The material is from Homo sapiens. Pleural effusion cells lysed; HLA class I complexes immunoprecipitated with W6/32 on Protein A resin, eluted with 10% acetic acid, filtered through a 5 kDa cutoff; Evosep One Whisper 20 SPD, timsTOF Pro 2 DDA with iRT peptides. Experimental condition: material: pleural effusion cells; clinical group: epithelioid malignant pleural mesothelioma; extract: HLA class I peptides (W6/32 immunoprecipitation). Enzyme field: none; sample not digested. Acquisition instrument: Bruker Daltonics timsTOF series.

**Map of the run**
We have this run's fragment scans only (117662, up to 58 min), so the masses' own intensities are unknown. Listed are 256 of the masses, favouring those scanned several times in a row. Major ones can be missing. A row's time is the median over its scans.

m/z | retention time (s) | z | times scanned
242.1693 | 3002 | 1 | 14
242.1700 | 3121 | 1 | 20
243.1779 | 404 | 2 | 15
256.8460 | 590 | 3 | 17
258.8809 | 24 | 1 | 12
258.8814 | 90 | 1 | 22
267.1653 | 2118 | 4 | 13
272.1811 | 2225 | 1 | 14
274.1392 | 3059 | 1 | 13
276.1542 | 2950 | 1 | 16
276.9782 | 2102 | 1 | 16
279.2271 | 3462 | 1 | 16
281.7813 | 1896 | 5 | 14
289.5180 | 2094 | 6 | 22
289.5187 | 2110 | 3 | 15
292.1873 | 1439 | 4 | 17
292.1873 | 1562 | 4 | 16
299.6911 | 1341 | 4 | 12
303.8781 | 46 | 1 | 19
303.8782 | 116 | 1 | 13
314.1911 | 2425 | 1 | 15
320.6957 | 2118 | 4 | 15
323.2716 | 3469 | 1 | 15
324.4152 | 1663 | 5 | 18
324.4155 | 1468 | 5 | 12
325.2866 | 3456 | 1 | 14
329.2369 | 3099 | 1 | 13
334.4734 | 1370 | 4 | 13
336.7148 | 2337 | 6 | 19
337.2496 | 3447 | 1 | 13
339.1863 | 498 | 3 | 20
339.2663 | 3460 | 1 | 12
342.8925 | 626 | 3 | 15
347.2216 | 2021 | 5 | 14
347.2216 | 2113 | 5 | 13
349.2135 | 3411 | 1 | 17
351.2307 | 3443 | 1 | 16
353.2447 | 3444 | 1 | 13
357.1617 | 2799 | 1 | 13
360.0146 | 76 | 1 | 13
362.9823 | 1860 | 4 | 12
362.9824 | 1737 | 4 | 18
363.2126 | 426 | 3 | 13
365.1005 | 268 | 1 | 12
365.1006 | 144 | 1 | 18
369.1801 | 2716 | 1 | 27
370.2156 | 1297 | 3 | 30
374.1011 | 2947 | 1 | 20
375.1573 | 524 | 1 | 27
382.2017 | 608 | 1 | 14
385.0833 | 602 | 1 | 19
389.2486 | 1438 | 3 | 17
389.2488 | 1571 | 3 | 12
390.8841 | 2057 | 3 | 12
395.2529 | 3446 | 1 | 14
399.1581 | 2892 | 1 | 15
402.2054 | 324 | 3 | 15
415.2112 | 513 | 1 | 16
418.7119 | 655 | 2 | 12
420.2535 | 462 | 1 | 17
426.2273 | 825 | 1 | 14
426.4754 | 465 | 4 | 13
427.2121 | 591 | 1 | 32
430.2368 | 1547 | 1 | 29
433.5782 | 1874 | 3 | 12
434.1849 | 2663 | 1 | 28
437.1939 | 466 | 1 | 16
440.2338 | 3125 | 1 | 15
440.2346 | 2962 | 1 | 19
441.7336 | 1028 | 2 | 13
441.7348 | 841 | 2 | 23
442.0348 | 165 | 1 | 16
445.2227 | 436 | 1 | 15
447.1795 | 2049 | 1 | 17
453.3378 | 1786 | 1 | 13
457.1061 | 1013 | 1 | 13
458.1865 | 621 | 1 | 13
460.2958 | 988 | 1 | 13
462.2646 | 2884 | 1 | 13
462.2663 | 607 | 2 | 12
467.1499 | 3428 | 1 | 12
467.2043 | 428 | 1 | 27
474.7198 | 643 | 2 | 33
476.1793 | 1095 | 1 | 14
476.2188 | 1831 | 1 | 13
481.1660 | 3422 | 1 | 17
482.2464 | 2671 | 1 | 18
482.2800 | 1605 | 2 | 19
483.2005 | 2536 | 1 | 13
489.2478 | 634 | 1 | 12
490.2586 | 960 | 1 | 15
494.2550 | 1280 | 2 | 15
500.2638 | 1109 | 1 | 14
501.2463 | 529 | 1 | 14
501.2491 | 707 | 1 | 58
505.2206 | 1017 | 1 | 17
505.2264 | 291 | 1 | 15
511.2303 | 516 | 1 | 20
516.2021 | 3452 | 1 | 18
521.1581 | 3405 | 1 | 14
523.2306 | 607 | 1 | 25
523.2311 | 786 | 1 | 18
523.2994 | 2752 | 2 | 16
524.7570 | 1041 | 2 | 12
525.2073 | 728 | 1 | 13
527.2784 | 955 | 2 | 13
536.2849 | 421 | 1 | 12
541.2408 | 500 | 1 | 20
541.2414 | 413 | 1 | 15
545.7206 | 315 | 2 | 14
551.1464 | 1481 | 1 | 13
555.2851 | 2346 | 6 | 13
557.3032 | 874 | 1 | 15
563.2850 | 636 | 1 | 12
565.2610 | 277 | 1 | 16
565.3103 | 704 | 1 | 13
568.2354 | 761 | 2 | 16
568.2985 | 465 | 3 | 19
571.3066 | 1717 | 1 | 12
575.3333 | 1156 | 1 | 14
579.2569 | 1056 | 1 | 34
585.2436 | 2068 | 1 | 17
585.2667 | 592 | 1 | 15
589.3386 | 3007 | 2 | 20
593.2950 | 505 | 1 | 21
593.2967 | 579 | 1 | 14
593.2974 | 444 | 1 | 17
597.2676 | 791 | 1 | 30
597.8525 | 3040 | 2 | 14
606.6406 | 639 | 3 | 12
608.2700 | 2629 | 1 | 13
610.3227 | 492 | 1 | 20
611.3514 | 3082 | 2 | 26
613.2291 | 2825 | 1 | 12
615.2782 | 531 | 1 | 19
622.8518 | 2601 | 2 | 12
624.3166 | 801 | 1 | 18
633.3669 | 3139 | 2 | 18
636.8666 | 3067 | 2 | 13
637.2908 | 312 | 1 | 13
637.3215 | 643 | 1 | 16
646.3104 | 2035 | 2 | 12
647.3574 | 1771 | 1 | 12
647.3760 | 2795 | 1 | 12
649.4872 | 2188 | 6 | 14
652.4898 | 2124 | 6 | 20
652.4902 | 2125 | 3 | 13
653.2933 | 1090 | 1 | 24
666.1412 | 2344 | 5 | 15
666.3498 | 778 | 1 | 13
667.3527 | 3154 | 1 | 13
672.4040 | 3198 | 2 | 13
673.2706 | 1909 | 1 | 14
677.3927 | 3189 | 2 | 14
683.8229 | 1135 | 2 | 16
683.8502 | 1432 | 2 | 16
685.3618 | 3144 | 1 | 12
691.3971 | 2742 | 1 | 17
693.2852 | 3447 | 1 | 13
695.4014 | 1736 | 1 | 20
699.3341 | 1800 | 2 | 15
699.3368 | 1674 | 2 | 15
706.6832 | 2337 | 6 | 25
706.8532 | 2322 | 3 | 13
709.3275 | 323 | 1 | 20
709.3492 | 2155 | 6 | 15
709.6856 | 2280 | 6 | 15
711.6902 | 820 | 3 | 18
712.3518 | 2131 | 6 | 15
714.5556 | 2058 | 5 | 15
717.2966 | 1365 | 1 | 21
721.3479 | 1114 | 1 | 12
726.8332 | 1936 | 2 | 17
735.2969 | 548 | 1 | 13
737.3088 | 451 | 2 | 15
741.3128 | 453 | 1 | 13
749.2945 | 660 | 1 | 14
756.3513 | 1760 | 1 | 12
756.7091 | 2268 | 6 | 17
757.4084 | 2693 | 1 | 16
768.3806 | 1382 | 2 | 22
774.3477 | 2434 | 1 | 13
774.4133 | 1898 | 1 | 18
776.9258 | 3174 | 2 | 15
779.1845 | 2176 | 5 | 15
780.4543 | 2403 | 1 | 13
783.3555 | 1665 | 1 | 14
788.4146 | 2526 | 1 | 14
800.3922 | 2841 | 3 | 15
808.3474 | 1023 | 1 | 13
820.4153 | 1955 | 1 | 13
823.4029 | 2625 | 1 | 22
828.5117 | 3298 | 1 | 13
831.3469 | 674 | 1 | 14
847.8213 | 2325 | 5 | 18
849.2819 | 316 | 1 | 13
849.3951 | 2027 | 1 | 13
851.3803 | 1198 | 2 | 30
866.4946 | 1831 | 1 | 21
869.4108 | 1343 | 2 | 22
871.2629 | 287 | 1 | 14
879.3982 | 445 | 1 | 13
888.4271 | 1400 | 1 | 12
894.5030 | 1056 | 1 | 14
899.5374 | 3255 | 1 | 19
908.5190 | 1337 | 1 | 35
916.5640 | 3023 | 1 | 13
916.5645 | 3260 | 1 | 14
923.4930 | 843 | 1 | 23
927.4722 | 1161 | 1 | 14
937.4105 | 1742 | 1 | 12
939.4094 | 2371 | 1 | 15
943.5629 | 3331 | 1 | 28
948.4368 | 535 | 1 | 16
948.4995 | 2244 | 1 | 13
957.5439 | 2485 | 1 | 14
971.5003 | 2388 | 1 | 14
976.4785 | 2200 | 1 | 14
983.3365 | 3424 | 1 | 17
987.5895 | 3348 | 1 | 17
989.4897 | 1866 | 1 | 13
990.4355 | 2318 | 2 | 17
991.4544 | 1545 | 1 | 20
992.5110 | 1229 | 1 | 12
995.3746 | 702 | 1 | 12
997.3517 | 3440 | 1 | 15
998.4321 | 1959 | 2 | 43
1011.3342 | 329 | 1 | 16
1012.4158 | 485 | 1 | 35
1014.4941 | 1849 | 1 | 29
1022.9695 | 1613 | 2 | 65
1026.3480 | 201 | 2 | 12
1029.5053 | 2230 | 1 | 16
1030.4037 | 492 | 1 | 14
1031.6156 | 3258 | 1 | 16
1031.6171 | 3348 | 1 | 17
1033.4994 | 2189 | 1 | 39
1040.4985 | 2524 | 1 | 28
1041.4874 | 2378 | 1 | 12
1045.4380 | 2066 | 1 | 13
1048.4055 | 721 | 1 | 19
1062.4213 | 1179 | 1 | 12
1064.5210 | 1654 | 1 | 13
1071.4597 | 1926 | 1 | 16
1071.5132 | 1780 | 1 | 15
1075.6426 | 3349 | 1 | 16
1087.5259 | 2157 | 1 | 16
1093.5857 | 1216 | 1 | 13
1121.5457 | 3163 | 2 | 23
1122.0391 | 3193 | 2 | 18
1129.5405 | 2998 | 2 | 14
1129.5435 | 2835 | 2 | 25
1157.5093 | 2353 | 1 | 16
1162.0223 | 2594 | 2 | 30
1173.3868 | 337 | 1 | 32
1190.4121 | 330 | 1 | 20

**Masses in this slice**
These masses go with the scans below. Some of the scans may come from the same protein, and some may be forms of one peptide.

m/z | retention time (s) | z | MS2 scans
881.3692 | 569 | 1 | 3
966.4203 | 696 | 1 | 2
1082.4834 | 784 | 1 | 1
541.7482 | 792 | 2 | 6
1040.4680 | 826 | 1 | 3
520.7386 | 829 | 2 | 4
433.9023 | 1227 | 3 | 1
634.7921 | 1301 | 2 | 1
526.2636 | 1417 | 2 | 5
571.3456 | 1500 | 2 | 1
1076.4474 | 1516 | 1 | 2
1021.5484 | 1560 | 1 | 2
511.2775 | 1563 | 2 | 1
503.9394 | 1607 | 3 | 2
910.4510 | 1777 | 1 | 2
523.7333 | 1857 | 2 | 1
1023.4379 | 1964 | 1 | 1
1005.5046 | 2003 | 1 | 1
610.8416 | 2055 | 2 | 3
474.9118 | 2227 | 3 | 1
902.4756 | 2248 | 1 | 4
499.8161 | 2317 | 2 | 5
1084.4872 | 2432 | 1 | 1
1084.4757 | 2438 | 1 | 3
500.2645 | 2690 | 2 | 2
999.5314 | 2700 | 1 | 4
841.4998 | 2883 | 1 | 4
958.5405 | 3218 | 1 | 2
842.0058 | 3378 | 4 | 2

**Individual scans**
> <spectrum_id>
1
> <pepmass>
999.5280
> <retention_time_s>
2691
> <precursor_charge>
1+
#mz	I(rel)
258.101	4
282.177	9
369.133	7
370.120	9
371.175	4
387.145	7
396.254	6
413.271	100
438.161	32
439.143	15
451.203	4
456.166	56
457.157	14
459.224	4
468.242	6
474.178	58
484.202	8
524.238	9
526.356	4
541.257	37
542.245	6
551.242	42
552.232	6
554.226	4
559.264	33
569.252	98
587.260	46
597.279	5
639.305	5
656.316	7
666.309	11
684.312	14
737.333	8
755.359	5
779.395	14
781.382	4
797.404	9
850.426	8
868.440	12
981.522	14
What it could be:
* QEESIPIAL (0.99)
Protein: Probable ATP-dependent RNA helicase DDX6 (DDX6, P26196)
Fragment annotation: b2 258.101, internal PIA 282.177, b3 387.145, y4 413.271, b4-H2O 456.166, b4-NH3 457.157, b4 474.178, y5 526.356, a5 559.264, b5-H2O 569.252, b5 587.260, a6 656.316, b6-H2O 666.309, b6 684.312, b7-H2O 779.395, b7 797.404, b8-H2O 850.426, b8 868.440, precursor-H2O 981.522

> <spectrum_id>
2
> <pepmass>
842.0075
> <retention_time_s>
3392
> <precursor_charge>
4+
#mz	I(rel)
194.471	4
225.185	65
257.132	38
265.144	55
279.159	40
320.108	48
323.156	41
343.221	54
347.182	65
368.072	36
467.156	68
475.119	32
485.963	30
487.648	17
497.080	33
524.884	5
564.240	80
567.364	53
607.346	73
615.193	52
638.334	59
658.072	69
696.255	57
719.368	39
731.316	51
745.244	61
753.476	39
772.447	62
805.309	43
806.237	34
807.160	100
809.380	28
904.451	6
What it could be: no reliable match

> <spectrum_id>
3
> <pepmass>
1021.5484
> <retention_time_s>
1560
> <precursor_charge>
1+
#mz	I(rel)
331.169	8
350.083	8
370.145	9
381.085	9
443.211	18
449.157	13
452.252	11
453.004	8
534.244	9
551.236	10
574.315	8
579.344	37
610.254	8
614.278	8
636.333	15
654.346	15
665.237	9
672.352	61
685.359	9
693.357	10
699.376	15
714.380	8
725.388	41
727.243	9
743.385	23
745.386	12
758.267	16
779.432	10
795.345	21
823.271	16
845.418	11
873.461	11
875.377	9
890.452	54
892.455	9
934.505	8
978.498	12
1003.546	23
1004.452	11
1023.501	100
What it could be:
* IEEAKTAFL (0.99)
Protein: Heme oxygenase 1 (HMOX1, P09601)
Fragment annotation: b4 443.211, y5 579.344, b6-H2O 654.346, b6 672.352, b7-H2O 725.388, b7 743.385, y7 779.432, b8 890.452, precursor-H2O 1003.546

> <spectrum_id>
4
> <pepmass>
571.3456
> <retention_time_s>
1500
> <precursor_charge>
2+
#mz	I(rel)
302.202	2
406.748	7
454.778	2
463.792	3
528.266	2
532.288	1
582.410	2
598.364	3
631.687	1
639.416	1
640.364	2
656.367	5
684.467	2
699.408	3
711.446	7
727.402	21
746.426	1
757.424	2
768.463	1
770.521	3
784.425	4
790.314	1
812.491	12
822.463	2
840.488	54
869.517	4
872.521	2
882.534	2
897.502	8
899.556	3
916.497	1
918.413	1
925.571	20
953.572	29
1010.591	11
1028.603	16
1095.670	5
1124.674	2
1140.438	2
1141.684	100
What it could be:
* IEERKAIIGL (0.99)
Protein: Nck-associated protein 1 (NCKAP1, Q9Y2A7)
Fragment annotation: y3 302.202, b4 528.266, b5 656.367, a6 699.408, b6 727.402, y7 770.521, a7 812.491, b7 840.488, y8-NH3 882.534, y8 899.556, a8 925.571, b8 953.572, b9 1010.591, y9 1028.603, precursor 1141.684

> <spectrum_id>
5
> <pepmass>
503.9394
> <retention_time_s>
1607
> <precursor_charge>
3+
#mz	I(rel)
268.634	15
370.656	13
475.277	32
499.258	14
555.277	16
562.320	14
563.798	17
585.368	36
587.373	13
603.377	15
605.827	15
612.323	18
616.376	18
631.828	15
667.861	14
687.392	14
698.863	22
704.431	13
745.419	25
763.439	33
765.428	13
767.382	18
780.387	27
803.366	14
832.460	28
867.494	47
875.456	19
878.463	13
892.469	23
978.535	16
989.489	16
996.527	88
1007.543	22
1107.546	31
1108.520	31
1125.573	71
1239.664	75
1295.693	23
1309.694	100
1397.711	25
What it could be: no peptide assigned

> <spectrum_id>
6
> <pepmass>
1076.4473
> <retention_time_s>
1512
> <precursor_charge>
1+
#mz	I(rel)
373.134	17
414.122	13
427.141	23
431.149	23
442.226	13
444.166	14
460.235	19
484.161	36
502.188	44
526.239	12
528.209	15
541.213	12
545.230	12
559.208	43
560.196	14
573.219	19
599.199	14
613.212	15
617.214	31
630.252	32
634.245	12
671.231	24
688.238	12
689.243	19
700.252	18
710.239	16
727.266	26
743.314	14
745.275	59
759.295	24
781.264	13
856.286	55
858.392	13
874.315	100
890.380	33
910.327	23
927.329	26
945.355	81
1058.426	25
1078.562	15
What it could be:
* GEWEDQEAL (0.99)
Protein: Bcl-2-associated transcription factor 1 (BCLAF1, Q9NYF8)
Fragment annotation: internal EDQ 373.134, internal WED 431.149, y4-H2O 442.226, internal DQEA 444.166, y4 460.235, b4 502.188, internal WEDQ 559.208, internal EWED 560.196, b5-H2O 599.199, b5 617.214, b6-H2O 727.266, b6 745.275, b7 874.315, y7 890.380, b8 945.355, precursor-H2O 1058.426

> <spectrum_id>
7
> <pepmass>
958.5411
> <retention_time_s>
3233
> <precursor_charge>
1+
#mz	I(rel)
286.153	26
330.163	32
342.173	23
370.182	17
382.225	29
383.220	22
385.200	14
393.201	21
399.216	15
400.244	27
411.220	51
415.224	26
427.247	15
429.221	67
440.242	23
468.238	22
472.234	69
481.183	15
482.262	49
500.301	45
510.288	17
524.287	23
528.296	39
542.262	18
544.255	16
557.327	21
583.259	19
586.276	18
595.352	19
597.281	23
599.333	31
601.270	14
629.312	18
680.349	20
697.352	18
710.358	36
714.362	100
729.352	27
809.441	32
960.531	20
What it could be:
* LESVVADLL (0.98)
Protein: Intermembrane lipid transfer protein VPS13C (VPS13C, Q709C8)
Fragment annotation: b3 330.163, internal VVAD 385.200, internal VADL 399.216, b4-H2O 411.220, a5 500.301, b5-H2O 510.288, b5 528.296, b6 599.333, b7 714.362, b8-H2O 809.441

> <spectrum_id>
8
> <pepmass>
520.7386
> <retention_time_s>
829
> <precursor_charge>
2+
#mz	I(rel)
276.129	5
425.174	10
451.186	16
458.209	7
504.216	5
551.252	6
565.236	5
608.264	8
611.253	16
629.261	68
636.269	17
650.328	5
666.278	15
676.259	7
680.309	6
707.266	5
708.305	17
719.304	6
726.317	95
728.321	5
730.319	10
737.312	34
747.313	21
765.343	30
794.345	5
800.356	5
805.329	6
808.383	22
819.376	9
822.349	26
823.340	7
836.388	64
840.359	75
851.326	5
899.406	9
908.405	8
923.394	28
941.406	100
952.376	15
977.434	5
What it could be:
* VTNPHTDAW (0.99)
Protein: Growth arrest and DNA damage-inducible protein GADD45 beta (GADD45B, O75293)
Fragment annotation: y2 276.129, internal HTDA 425.174, internal PHTD 451.186, y5-H2O 611.253, y5 629.261, b6 650.328, y6-H2O 708.305, y6 726.317, b7 765.343, a8 808.383, b8-NH3 819.376, y7-H2O 822.349, y7-NH3 823.340, b8 836.388, y7 840.359, y8-H2O 923.394, y8 941.406

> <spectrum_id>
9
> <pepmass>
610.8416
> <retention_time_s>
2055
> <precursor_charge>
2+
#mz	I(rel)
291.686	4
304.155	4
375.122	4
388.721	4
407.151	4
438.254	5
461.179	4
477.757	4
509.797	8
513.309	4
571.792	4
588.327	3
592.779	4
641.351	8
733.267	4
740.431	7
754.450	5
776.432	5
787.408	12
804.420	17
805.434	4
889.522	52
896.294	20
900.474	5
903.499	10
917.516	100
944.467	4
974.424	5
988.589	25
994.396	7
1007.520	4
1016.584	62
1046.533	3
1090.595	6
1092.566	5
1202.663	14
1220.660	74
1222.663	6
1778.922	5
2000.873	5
What it could be:
* KIRDQYLVW (0.99)
Protein: Phosphatidylinositol 3-kinase regulatory subunit beta (PIK3R2, O00459)
Fragment annotation: y2 304.155, internal DQY 407.151, b4 513.309, b5 641.351, a6 776.432, b6-NH3 787.408, b6 804.420, b6 isotope 805.434, a7 889.522, b7-NH3 900.474, b7 917.516, a8 988.589, b8 1016.584, y8 1092.566, precursor 1220.660

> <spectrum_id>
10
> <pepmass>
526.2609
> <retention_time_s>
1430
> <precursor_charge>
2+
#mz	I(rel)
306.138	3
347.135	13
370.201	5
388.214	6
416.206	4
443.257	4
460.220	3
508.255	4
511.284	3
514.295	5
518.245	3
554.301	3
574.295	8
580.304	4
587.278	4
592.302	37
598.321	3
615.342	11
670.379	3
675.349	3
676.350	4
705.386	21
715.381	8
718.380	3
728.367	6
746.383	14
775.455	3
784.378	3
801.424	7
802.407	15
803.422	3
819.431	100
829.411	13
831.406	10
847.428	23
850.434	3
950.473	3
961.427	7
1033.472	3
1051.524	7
What it could be:
* TMNIKSATW (0.99)
Protein: Hypoxia-inducible factor 1-alpha (HIF1A, Q16665)
Fragment annotation: y2 306.138, b3 347.135, internal KSAT 388.214, internal NIKS 443.257, b4 460.220, y5-H2O 574.295, y5 592.302, b6 675.349, y6 705.386, a7 718.380, b7-H2O 728.367, b7 746.383, y7-H2O 801.424, y7-NH3 802.407, y7-NH3 isotope 803.422, y7 819.431, b8-H2O 829.411, b8 847.428, y8 950.473, precursor 1051.524

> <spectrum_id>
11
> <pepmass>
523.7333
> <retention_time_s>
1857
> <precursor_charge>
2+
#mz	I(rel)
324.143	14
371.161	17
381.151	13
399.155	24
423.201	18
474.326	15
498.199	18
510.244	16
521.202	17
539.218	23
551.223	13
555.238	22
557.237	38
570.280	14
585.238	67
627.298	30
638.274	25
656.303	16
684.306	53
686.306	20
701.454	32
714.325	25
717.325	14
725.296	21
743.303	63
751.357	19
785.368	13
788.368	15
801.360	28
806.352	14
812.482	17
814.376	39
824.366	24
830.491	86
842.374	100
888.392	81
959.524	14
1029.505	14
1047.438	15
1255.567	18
What it could be:
* GTSSSHWVW (0.99)
Protein: Tumor necrosis factor receptor superfamily member 14 (TNFRSF14, Q92956)
Fragment annotation: internal SSSH 399.155, internal SSHW 498.199, internal SHWV 510.244, b6-H2O 539.218, y4 627.298, y5 714.325, b7-H2O 725.296, b7 743.303, y6 801.360, a8 814.376, b8-H2O 824.366, b8 842.374, y7 888.392
Probable second peptide in the scan: SEENITIKL/2 at m/z 523.79, with y4 474.326, y6 701.454, y7 830.491, y8 959.524

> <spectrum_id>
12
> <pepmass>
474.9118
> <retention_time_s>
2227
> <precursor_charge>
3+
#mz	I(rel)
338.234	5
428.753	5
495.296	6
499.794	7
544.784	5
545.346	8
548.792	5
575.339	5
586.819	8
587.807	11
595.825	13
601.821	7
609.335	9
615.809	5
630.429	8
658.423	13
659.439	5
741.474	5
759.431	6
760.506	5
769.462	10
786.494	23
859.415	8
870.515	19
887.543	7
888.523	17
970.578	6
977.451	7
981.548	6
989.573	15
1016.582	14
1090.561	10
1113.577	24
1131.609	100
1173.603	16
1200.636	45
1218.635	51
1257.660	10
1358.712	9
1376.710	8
What it could be:
* KLRFLQTEDSW (0.99)
Protein: Ribonuclease P protein subunit p25-like protein (RPP25L, Q8N5L8)
Fragment annotation: b8-H2O 2+ 499.794, b4 545.346, b5 658.423, b6-NH3 769.462, b6 786.494, b7-NH3 870.515, b7 887.543, b8 1016.582, b9-H2O 1113.577, b9 1131.609, b10-H2O 1200.636, b10 1218.635

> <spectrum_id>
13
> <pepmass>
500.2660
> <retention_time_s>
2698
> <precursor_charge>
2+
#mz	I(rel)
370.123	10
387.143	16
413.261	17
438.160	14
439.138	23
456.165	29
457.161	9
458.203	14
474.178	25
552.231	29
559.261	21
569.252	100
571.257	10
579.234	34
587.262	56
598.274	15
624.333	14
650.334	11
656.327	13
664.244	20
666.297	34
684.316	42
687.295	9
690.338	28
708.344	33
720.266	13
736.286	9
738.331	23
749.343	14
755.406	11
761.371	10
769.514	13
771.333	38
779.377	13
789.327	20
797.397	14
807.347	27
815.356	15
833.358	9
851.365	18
Same neutral mass as scan 1, in a different charge state and at about the same time. Shared peaks include that scan's b3, b4, b5, b6 and b7.
What it could be:
* QEESIPIAL (0.99)
Protein: Probable ATP-dependent RNA helicase DDX6 (DDX6, P26196)
Fragment annotation: b3-NH3 370.123, b3 387.143, b4-H2O 456.165, b4-H2O isotope 457.161, b4 474.178, a5 559.261, b5-H2O 569.252, b5 587.262, a6 656.327, b6-H2O 666.297, b6 684.316, b7-H2O 779.377, b7 797.397

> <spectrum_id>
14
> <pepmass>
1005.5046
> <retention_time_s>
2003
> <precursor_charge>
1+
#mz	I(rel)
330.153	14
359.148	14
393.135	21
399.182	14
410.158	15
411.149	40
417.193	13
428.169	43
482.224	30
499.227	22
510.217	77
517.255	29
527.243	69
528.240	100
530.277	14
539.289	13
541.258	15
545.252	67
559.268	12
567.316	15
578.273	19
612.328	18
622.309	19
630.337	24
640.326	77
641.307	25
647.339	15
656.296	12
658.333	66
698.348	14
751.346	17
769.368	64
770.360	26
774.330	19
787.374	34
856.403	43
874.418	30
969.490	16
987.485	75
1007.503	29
What it could be:
* QETSVIESL (0.99)
Protein: Nonsense-mediated mRNA decay factor SMG7 (SMG7, Q92540)
Fragment annotation: b3 359.148, internal ETSV 417.193, b4-H2O 428.169, a5 517.255, b5-H2O 527.243, b5-NH3 528.240, b5 545.252, a6 630.337, b6-H2O 640.326, b6-NH3 641.307, y6 647.339, b6 658.333, b7-H2O 769.368, b7-NH3 770.360, b7 787.374, b8-H2O 856.403, b8 874.418, precursor-H2O 987.485

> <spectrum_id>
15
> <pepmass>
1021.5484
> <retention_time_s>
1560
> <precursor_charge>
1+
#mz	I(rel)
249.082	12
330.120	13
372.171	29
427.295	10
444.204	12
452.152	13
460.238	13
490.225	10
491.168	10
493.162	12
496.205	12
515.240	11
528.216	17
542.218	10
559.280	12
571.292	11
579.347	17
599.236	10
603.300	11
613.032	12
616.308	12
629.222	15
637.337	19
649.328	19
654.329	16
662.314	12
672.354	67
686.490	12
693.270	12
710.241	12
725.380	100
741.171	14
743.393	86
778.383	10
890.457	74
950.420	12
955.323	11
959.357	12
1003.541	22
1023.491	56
The same precursor as scan 3 and at about the same time. Shared peaks include that scan's b6, b7, b8 and y5.
What it could be:
* IEEAKTAFL (0.98)
Protein: Heme oxygenase 1 (HMOX1, P09601)
Fragment annotation: b3 372.171, y5 579.347, b6-H2O 654.329, b6 672.354, b7-H2O 725.380, b7 743.393, b8 890.457, precursor-H2O 1003.541

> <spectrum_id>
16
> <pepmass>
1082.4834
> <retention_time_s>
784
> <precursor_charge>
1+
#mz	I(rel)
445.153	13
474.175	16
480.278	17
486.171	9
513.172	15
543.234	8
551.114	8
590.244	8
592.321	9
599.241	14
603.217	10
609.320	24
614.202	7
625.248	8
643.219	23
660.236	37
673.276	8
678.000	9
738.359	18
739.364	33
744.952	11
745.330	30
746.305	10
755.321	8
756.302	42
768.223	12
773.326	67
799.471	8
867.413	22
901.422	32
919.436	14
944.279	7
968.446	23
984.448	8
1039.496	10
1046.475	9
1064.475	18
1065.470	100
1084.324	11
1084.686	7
What it could be:
* NTEEEGLKY (0.99)
Protein: Bcl-2-associated transcription factor 1 (BCLAF1, Q9NYF8)
Fragment annotation: internal EEEG 445.153, b4 474.175, y4 480.278, b5 603.217, y5 609.320, b6-NH3 643.219, b6 660.236, y6 738.359, a7 745.330, b7-H2O 755.321, b7-NH3 756.302, b7 773.326, y7 867.413, b8 901.422, y8 968.446, precursor-H2O 1064.475, precursor-NH3 1065.470

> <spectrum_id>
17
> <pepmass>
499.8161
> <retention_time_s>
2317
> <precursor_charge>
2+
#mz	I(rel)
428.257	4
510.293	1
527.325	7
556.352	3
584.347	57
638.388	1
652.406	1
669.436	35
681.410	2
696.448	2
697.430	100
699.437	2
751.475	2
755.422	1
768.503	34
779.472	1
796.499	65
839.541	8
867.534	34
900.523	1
What it could be:
* RTVAVGIVAI (0.99)
Protein: Fibroblast growth factor 7 (FGF7, P21781)
Fragment annotation: b4 428.257, b5 527.325, a6 556.352, b6 584.347, a7 669.436, b7 697.430, a8 768.503, b8-NH3 779.472, b8 796.499, a9 839.541, b9 867.534

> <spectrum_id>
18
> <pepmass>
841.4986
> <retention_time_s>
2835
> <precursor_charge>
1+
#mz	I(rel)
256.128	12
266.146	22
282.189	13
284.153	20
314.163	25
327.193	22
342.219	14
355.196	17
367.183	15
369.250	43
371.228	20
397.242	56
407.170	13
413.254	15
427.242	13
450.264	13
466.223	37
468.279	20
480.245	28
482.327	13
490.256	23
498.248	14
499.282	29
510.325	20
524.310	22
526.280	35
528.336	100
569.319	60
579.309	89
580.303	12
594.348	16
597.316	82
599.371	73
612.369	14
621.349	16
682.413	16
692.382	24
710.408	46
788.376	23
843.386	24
What it could be:
* LEAPSVLL (0.95)
Protein: UDP-sugar transporter protein SLC35A5 (SLC35A5, Q9BS91)
Fragment annotation: internal APS 256.128, internal PSV-H2O 266.146, internal PSV 284.153, b3 314.163, internal APSV 355.196, internal PSVL 397.242, b5-H2O 480.245, b5 498.248, y5-H2O 510.325, y5 528.336, a6 569.319, b6-H2O 579.309, b6-H2O isotope 580.303, b6 597.316, y6 599.371, a7 682.413, b7-H2O 692.382, b7 710.408

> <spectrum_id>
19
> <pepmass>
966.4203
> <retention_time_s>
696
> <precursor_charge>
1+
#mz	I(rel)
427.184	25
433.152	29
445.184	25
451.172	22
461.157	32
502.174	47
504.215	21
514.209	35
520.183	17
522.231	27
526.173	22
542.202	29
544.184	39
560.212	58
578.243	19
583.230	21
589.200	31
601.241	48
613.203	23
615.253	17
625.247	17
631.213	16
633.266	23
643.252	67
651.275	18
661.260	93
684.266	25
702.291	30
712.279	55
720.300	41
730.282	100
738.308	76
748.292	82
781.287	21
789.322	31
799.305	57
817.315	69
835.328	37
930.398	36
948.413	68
What it could be:
* VESEDTSSL (0.98)
Protein: Hypoxia-inducible factor 1-alpha (HIF1A, Q16665)
Fragment annotation: b4-H2O 427.184, internal SEDT 433.152, b4 445.184, y5 522.231, b5-H2O 542.202, b5 560.212, y6-H2O 633.266, b6-H2O 643.252, y6 651.275, b6 661.260, y7-H2O 720.300, b7-H2O 730.282, y7 738.308, b7 748.292, b8-H2O 817.315, b8 835.328, precursor-H2O 948.413

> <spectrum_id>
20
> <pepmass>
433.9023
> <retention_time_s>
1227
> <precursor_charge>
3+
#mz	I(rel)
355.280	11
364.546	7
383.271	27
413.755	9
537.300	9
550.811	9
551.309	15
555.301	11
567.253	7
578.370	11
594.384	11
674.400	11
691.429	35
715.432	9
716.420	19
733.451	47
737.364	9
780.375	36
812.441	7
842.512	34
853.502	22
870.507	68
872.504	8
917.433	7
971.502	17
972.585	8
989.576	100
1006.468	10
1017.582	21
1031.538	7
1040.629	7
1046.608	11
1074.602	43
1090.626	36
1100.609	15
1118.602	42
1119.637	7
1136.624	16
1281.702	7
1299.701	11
What it could be:
* RLLHGRHFTY (0.99)
Protein: Suppressor of fused homolog (SUFU, Q9UMX1)
Fragment annotation: a3 355.280, b3 383.271, b9-H2O 2+ 550.811, b9-NH3 2+ 551.309, y4 567.253, b6-H2O 715.432, b6-NH3 716.420, b6 733.451, y6 780.375, a7 842.512, b7-NH3 853.502, b7 870.507, y7 917.433, a8 989.576, b8 1017.582, a9 1090.626, b9-H2O 1100.609, b9 1118.602, precursor 1299.701

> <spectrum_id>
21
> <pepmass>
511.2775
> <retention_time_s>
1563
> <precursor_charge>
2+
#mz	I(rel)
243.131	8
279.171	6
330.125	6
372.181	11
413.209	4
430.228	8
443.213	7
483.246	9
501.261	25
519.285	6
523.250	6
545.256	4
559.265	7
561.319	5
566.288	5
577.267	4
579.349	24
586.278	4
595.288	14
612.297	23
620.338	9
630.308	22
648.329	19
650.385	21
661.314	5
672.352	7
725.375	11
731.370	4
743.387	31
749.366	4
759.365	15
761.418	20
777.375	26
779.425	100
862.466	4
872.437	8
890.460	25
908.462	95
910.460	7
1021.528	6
Same neutral mass as scan 3, at another charge and at about the same time. The peaks in common include scan 3's b4, b6, b7, b8, y5 and y7.
What it could be:
* IEEAKTAFL (0.99)
Protein: Heme oxygenase 1 (HMOX1, P09601)
Fragment annotation: b2 243.131, y2 279.171, internal EEA 330.125, b3 372.181, internal EAKT 430.228, b4 443.213, y5 579.349, y6 650.385, b6 672.352, b7-H2O 725.375, b7 743.387, y7-H2O 761.418, y7 779.425, a8 862.466, b8-H2O 872.437, b8 890.460, y8 908.462

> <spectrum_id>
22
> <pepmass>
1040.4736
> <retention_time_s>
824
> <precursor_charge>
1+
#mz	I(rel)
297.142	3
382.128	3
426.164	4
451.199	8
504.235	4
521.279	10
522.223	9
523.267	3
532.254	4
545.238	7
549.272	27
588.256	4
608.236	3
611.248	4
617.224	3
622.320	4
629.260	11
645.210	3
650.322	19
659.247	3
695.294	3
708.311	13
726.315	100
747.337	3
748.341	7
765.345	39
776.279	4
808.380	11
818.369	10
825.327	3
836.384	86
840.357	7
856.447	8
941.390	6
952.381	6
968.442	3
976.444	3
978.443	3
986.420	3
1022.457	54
Same neutral mass as scan 8, in a different charge state and at about the same time. The peaks in common include that scan's b6, b7, b8, y5, y6, y7 and y8.
What it could be:
* VTNPHTDAW (0.99)
Protein: Growth arrest and DNA damage-inducible protein GADD45 beta (GADD45B, O75293)
Fragment annotation: a5 521.279, internal PHTDA 522.223, b5-NH3 532.254, b5 549.272, y5-H2O 611.248, a6 622.320, y5 629.260, b6 650.322, y6-H2O 708.311, y6 726.315, b7-H2O 747.337, b7 765.345, a8 808.380, b8-H2O 818.369, b8 836.384, y7 840.357, y8 941.390, precursor-H2O 1022.457

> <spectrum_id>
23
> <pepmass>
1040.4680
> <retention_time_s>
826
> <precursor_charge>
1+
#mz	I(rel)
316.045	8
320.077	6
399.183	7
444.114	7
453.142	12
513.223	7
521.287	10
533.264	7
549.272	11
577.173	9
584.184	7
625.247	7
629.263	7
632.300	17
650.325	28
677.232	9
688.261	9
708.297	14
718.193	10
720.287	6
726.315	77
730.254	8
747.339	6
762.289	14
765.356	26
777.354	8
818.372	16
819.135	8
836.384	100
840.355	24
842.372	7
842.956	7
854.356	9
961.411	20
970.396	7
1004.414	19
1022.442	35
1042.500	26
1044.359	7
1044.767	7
Same neutral mass as scan 8, in a different charge state and at about the same time. Recurring here: that scan's b6, b7, b8, y5, y6 and y7.
What it could be:
* VTNPHTDAW (0.99)
Protein: Growth arrest and DNA damage-inducible protein GADD45 beta (GADD45B, O75293)
Fragment annotation: a5 521.287, b5 549.272, y5 629.263, b6-H2O 632.300, b6 650.325, y6-H2O 708.297, y6 726.315, b7-H2O 747.339, b7 765.356, b8-H2O 818.372, b8 836.384, y7 840.355

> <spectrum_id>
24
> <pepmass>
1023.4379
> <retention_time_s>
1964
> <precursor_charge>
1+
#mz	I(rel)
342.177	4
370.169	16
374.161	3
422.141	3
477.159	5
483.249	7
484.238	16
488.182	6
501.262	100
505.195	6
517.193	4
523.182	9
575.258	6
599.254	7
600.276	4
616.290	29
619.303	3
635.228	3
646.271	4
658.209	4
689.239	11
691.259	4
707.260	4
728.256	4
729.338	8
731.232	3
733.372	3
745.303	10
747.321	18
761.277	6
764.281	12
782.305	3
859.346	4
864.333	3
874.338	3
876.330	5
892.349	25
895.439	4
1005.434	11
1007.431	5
What it could be:
* FEMDPSGQL (0.99)
Protein: Splicing factor 3B subunit 3 (SF3B3, Q15393)
Fragment annotation: internal PSGQ 370.169, y5-H2O 483.249, y5-NH3 484.238, y5 501.262, b4 523.182, y6-NH3 599.254, y6 616.290, b6-H2O 689.239, b6 707.260, y7-H2O 729.338, y7 747.321, b7 764.281, y8-NH3 859.346, b8-H2O 874.338, b8 892.349, precursor-H2O 1005.434

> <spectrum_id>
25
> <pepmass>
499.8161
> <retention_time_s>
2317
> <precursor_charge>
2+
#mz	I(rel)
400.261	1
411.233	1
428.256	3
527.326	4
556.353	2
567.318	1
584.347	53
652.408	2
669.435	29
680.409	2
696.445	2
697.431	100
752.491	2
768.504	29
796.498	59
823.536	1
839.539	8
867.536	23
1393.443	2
The same precursor as scan 17 and at about the same time. The peaks in common include scan 17's b4, b5, b6, b7, b8 and b9.
What it could be:
* RTVAVGIVAI (0.99)
Protein: Fibroblast growth factor 7 (FGF7, P21781)
Fragment annotation: a4 400.261, b4-NH3 411.233, b4 428.256, b5 527.326, a6 556.353, b6-NH3 567.318, b6 584.347, a7 669.435, b7-NH3 680.409, b7 697.431, a8 768.504, b8 796.498, a9 839.539, b9 867.536

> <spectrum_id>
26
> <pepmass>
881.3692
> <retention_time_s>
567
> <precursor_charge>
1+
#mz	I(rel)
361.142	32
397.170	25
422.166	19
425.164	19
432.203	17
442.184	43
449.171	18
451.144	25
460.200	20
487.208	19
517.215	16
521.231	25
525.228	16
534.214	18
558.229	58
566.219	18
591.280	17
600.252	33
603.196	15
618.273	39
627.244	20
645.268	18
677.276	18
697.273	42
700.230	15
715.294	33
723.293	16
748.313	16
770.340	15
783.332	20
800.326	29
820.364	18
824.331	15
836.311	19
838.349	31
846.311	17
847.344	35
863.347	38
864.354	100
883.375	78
What it could be:
* GESSVGTNM (0.99)
Protein: RRP15-like protein (RRP15, Q9Y3B9)
Fragment annotation: b4 361.142, y4 422.166, a5 432.203, b5-H2O 442.184, b5 460.200, b6 517.215, y5 521.231, b7-H2O 600.252, b7 618.273, y7-H2O 677.276, b8-NH3 715.294, y8 824.331, precursor-H2O 863.347, precursor-NH3 864.354

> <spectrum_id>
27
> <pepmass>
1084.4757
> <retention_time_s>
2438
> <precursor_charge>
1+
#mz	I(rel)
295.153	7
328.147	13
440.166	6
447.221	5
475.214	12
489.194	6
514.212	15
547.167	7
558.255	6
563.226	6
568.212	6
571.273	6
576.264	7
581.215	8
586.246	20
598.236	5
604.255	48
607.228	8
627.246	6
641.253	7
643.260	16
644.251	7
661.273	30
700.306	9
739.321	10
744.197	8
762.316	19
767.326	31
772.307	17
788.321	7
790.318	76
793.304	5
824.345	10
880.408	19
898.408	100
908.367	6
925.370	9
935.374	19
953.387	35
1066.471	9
What it could be:
* GEPTEFEYL (0.99)
Protein: Golgin subfamily A member 4 (GOLGA4, Q13439)
Fragment annotation: y2 295.153, internal EPT 328.147, internal PTEF 475.214, b5 514.212, y4 571.273, internal PTEFE 604.255, b6-H2O 643.260, b6 661.273, y5 700.306, a7 762.316, internal PTEFEY 767.326, b7-H2O 772.307, b7 790.318, y7-H2O 880.408, y7 898.408, b8-H2O 935.374, b8 953.387, precursor-H2O 1066.471

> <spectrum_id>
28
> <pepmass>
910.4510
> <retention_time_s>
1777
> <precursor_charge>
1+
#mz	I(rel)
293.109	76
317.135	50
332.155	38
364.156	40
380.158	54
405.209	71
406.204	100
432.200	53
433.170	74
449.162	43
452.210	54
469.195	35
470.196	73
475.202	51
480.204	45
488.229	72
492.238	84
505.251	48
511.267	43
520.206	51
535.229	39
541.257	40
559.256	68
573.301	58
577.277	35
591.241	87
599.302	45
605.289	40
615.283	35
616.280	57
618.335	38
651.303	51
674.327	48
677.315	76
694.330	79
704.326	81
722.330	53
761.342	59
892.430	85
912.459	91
What it could be:
* YELSSAAGL (0.85)
Protein: Nck-associated protein 1 (NCKAP1, Q9Y2A7)
Fragment annotation: b2 293.109, b3 406.204, b4-H2O 475.202, y6 505.251, y7 618.335, b6 651.303, a7 694.330, b7-H2O 704.326, b7 722.330, b8-H2O 761.342, precursor-H2O 892.430

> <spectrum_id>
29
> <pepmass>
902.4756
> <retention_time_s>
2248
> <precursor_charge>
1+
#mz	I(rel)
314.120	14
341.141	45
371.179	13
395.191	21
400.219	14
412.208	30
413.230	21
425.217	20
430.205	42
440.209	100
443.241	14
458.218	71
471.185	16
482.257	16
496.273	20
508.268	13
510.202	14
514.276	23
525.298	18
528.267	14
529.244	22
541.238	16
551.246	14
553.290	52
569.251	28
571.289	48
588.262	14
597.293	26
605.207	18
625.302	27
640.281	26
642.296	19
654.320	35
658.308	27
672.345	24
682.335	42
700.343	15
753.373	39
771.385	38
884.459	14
What it could be:
* GEATVIEAL (0.90)
* ATEGVIEAL (0.05)
Protein: Tumor necrosis factor receptor superfamily member 14 (TNFRSF14, Q92956)
Fragment annotation under the best match: b4-H2O 341.141, b5-H2O 440.209, b5 458.218, b6-H2O 553.290, b6 571.289, b7-H2O 682.335, b7 700.343, b8-H2O 753.373, b8 771.385, precursor-H2O 884.459

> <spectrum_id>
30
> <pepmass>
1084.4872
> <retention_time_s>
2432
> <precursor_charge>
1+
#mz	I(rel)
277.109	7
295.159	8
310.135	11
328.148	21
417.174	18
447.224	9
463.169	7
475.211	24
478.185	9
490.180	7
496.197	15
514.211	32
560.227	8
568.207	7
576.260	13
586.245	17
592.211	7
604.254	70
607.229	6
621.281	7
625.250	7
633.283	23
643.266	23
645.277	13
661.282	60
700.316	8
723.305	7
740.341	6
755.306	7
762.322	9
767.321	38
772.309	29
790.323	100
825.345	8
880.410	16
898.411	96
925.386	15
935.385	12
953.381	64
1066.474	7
Same precursor as scan 27 and at about the same time. Shared peaks include that scan's b5, b6, b7, b8, y2, y5 and y7.
What it could be:
* GEPTEFEYL (0.90)
Protein: Golgin subfamily A member 4 (GOLGA4, Q13439)
Fragment annotation: y2 295.159, internal EPT-H2O 310.135, internal EPT 328.148, internal PTEF 475.211, b5-H2O 496.197, b5 514.211, internal PTEFE 604.254, a6 633.283, b6-H2O 643.266, b6 661.282, y5 700.316, a7 762.322, internal PTEFEY 767.321, b7-H2O 772.309, b7 790.323, y7-H2O 880.410, y7 898.411, a8 925.386, b8-H2O 935.385, b8 953.381, precursor-H2O 1066.474

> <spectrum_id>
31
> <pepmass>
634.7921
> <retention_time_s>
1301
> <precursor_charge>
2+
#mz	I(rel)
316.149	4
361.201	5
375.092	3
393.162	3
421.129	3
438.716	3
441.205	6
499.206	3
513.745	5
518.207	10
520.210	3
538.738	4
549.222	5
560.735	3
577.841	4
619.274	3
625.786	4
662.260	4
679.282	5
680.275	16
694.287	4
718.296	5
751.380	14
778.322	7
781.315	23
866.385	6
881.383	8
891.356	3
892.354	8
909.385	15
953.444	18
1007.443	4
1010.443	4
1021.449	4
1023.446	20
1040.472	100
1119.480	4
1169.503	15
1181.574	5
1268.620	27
What it could be:
* VESSDMKMTQL (0.99)
Protein: Hypoxia-inducible factor 1-alpha (HIF1A, Q16665)
Fragment annotation: b3 316.149, y3 361.201, b5 518.207, b10-NH3 2+ 560.735, precursor-H2O 2+ 625.786, y6 751.380, y7 866.385, b8-NH3 891.356, y8 953.444, y9-NH3 1023.446, y9 1040.472, b10-H2O 1119.480, y10 1169.503

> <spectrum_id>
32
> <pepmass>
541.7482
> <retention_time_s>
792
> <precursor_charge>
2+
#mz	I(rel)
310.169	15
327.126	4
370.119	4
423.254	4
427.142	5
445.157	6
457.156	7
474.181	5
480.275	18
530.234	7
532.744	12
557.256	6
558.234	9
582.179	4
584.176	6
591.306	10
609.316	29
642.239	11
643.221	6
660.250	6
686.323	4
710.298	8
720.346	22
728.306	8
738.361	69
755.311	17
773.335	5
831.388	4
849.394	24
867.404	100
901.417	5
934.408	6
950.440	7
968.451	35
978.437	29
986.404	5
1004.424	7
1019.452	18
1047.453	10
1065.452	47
The same neutral mass as scan 16, in a different charge state and at about the same time. Recurring here: scan 16's b6, b7, b8, y4, y5, y6, y7 and y8.
What it could be:
* NTEEEGLKY (0.99)
Protein: Bcl-2-associated transcription factor 1 (BCLAF1, Q9NYF8)
Fragment annotation: y2 310.169, b3-H2O 327.126, y3 423.254, internal EEEG 445.157, b4-NH3 457.156, b4 474.181, y4 480.275, precursor-H2O 2+ 532.744, y5-H2O 591.306, y5 609.316, b6-H2O 642.239, b6-NH3 643.221, b6 660.250, y6-H2O 720.346, y6 738.361, b7-H2O 755.311, b7 773.335, y7-H2O 849.394, y7 867.404, b8 901.417, y8-H2O 950.440, y8 968.451

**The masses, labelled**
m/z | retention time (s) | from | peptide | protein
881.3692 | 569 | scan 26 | GESSVGTNM | RRP15
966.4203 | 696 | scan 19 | VESEDTSSL | HIF1A
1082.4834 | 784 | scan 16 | NTEEEGLKY | BCLAF1
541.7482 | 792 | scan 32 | NTEEEGLKY | BCLAF1
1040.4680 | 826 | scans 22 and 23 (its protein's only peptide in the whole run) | VTNPHTDAW | GADD45B (rests on one peptide)
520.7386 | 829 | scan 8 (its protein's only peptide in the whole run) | VTNPHTDAW | GADD45B (rests on one peptide)
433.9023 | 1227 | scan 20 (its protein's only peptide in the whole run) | RLLHGRHFTY | SUFU (rests on one peptide)
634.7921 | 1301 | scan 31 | VESSDMKMTQL | HIF1A
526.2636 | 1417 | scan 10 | TMNIKSATW | HIF1A
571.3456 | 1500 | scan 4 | IEERKAIIGL | NCKAP1
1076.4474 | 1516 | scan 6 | GEWEDQEAL | BCLAF1
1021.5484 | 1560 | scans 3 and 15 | IEEAKTAFL | HMOX1
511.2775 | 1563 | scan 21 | IEEAKTAFL | HMOX1
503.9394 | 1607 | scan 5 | unknown | -
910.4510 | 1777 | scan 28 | YELSSAAGL | NCKAP1
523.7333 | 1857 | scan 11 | GTSSSHWVW | TNFRSF14
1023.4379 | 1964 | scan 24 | FEMDPSGQL | SF3B3
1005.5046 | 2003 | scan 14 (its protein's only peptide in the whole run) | QETSVIESL | SMG7 (rests on one peptide)
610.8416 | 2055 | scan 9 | KIRDQYLVW | PIK3R2
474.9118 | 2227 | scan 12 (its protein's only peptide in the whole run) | KLRFLQTEDSW | RPP25L (rests on one peptide)
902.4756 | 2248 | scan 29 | GEATVIEAL | TNFRSF14
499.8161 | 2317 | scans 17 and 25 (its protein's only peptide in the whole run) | RTVAVGIVAI | FGF7 (rests on one peptide)
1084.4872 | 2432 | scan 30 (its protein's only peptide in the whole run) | GEPTEFEYL | GOLGA4 (rests on one peptide)
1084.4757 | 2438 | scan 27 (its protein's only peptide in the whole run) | GEPTEFEYL | GOLGA4 (rests on one peptide)
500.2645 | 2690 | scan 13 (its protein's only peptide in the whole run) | QEESIPIAL | DDX6 (rests on one peptide)
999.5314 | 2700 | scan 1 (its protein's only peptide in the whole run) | QEESIPIAL | DDX6 (rests on one peptide)
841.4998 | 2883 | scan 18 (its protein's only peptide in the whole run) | LEAPSVLL | SLC35A5 (rests on one peptide)
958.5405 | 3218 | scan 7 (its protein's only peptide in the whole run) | LESVVADLL | VPS13C (rests on one peptide)
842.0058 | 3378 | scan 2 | unknown | -

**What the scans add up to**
- Scans 4 and 28: 2 peptides of Nck-associated protein 1 (NCKAP1, Q9Y2A7). These scans cover residues 150-159 and 959-967 of its 1128 residues.
- Scans 6, 16 and 32: 2 peptides of Bcl-2-associated transcription factor 1 (BCLAF1, Q9NYF8). These scans cover residues 373-381 and 430-438 of its 920 residues.
- Scans 10, 19 and 31: 3 peptides of Hypoxia-inducible factor 1-alpha (HIF1A, Q16665). These scans cover residues 181-189, 364-374 and 378-386 of its 826 residues.
- Scans 11 and 29: 2 peptides of Tumor necrosis factor receptor superfamily member 14 (TNFRSF14, Q92956). These scans cover residues 195-203 and 250-258 of its 283 residues.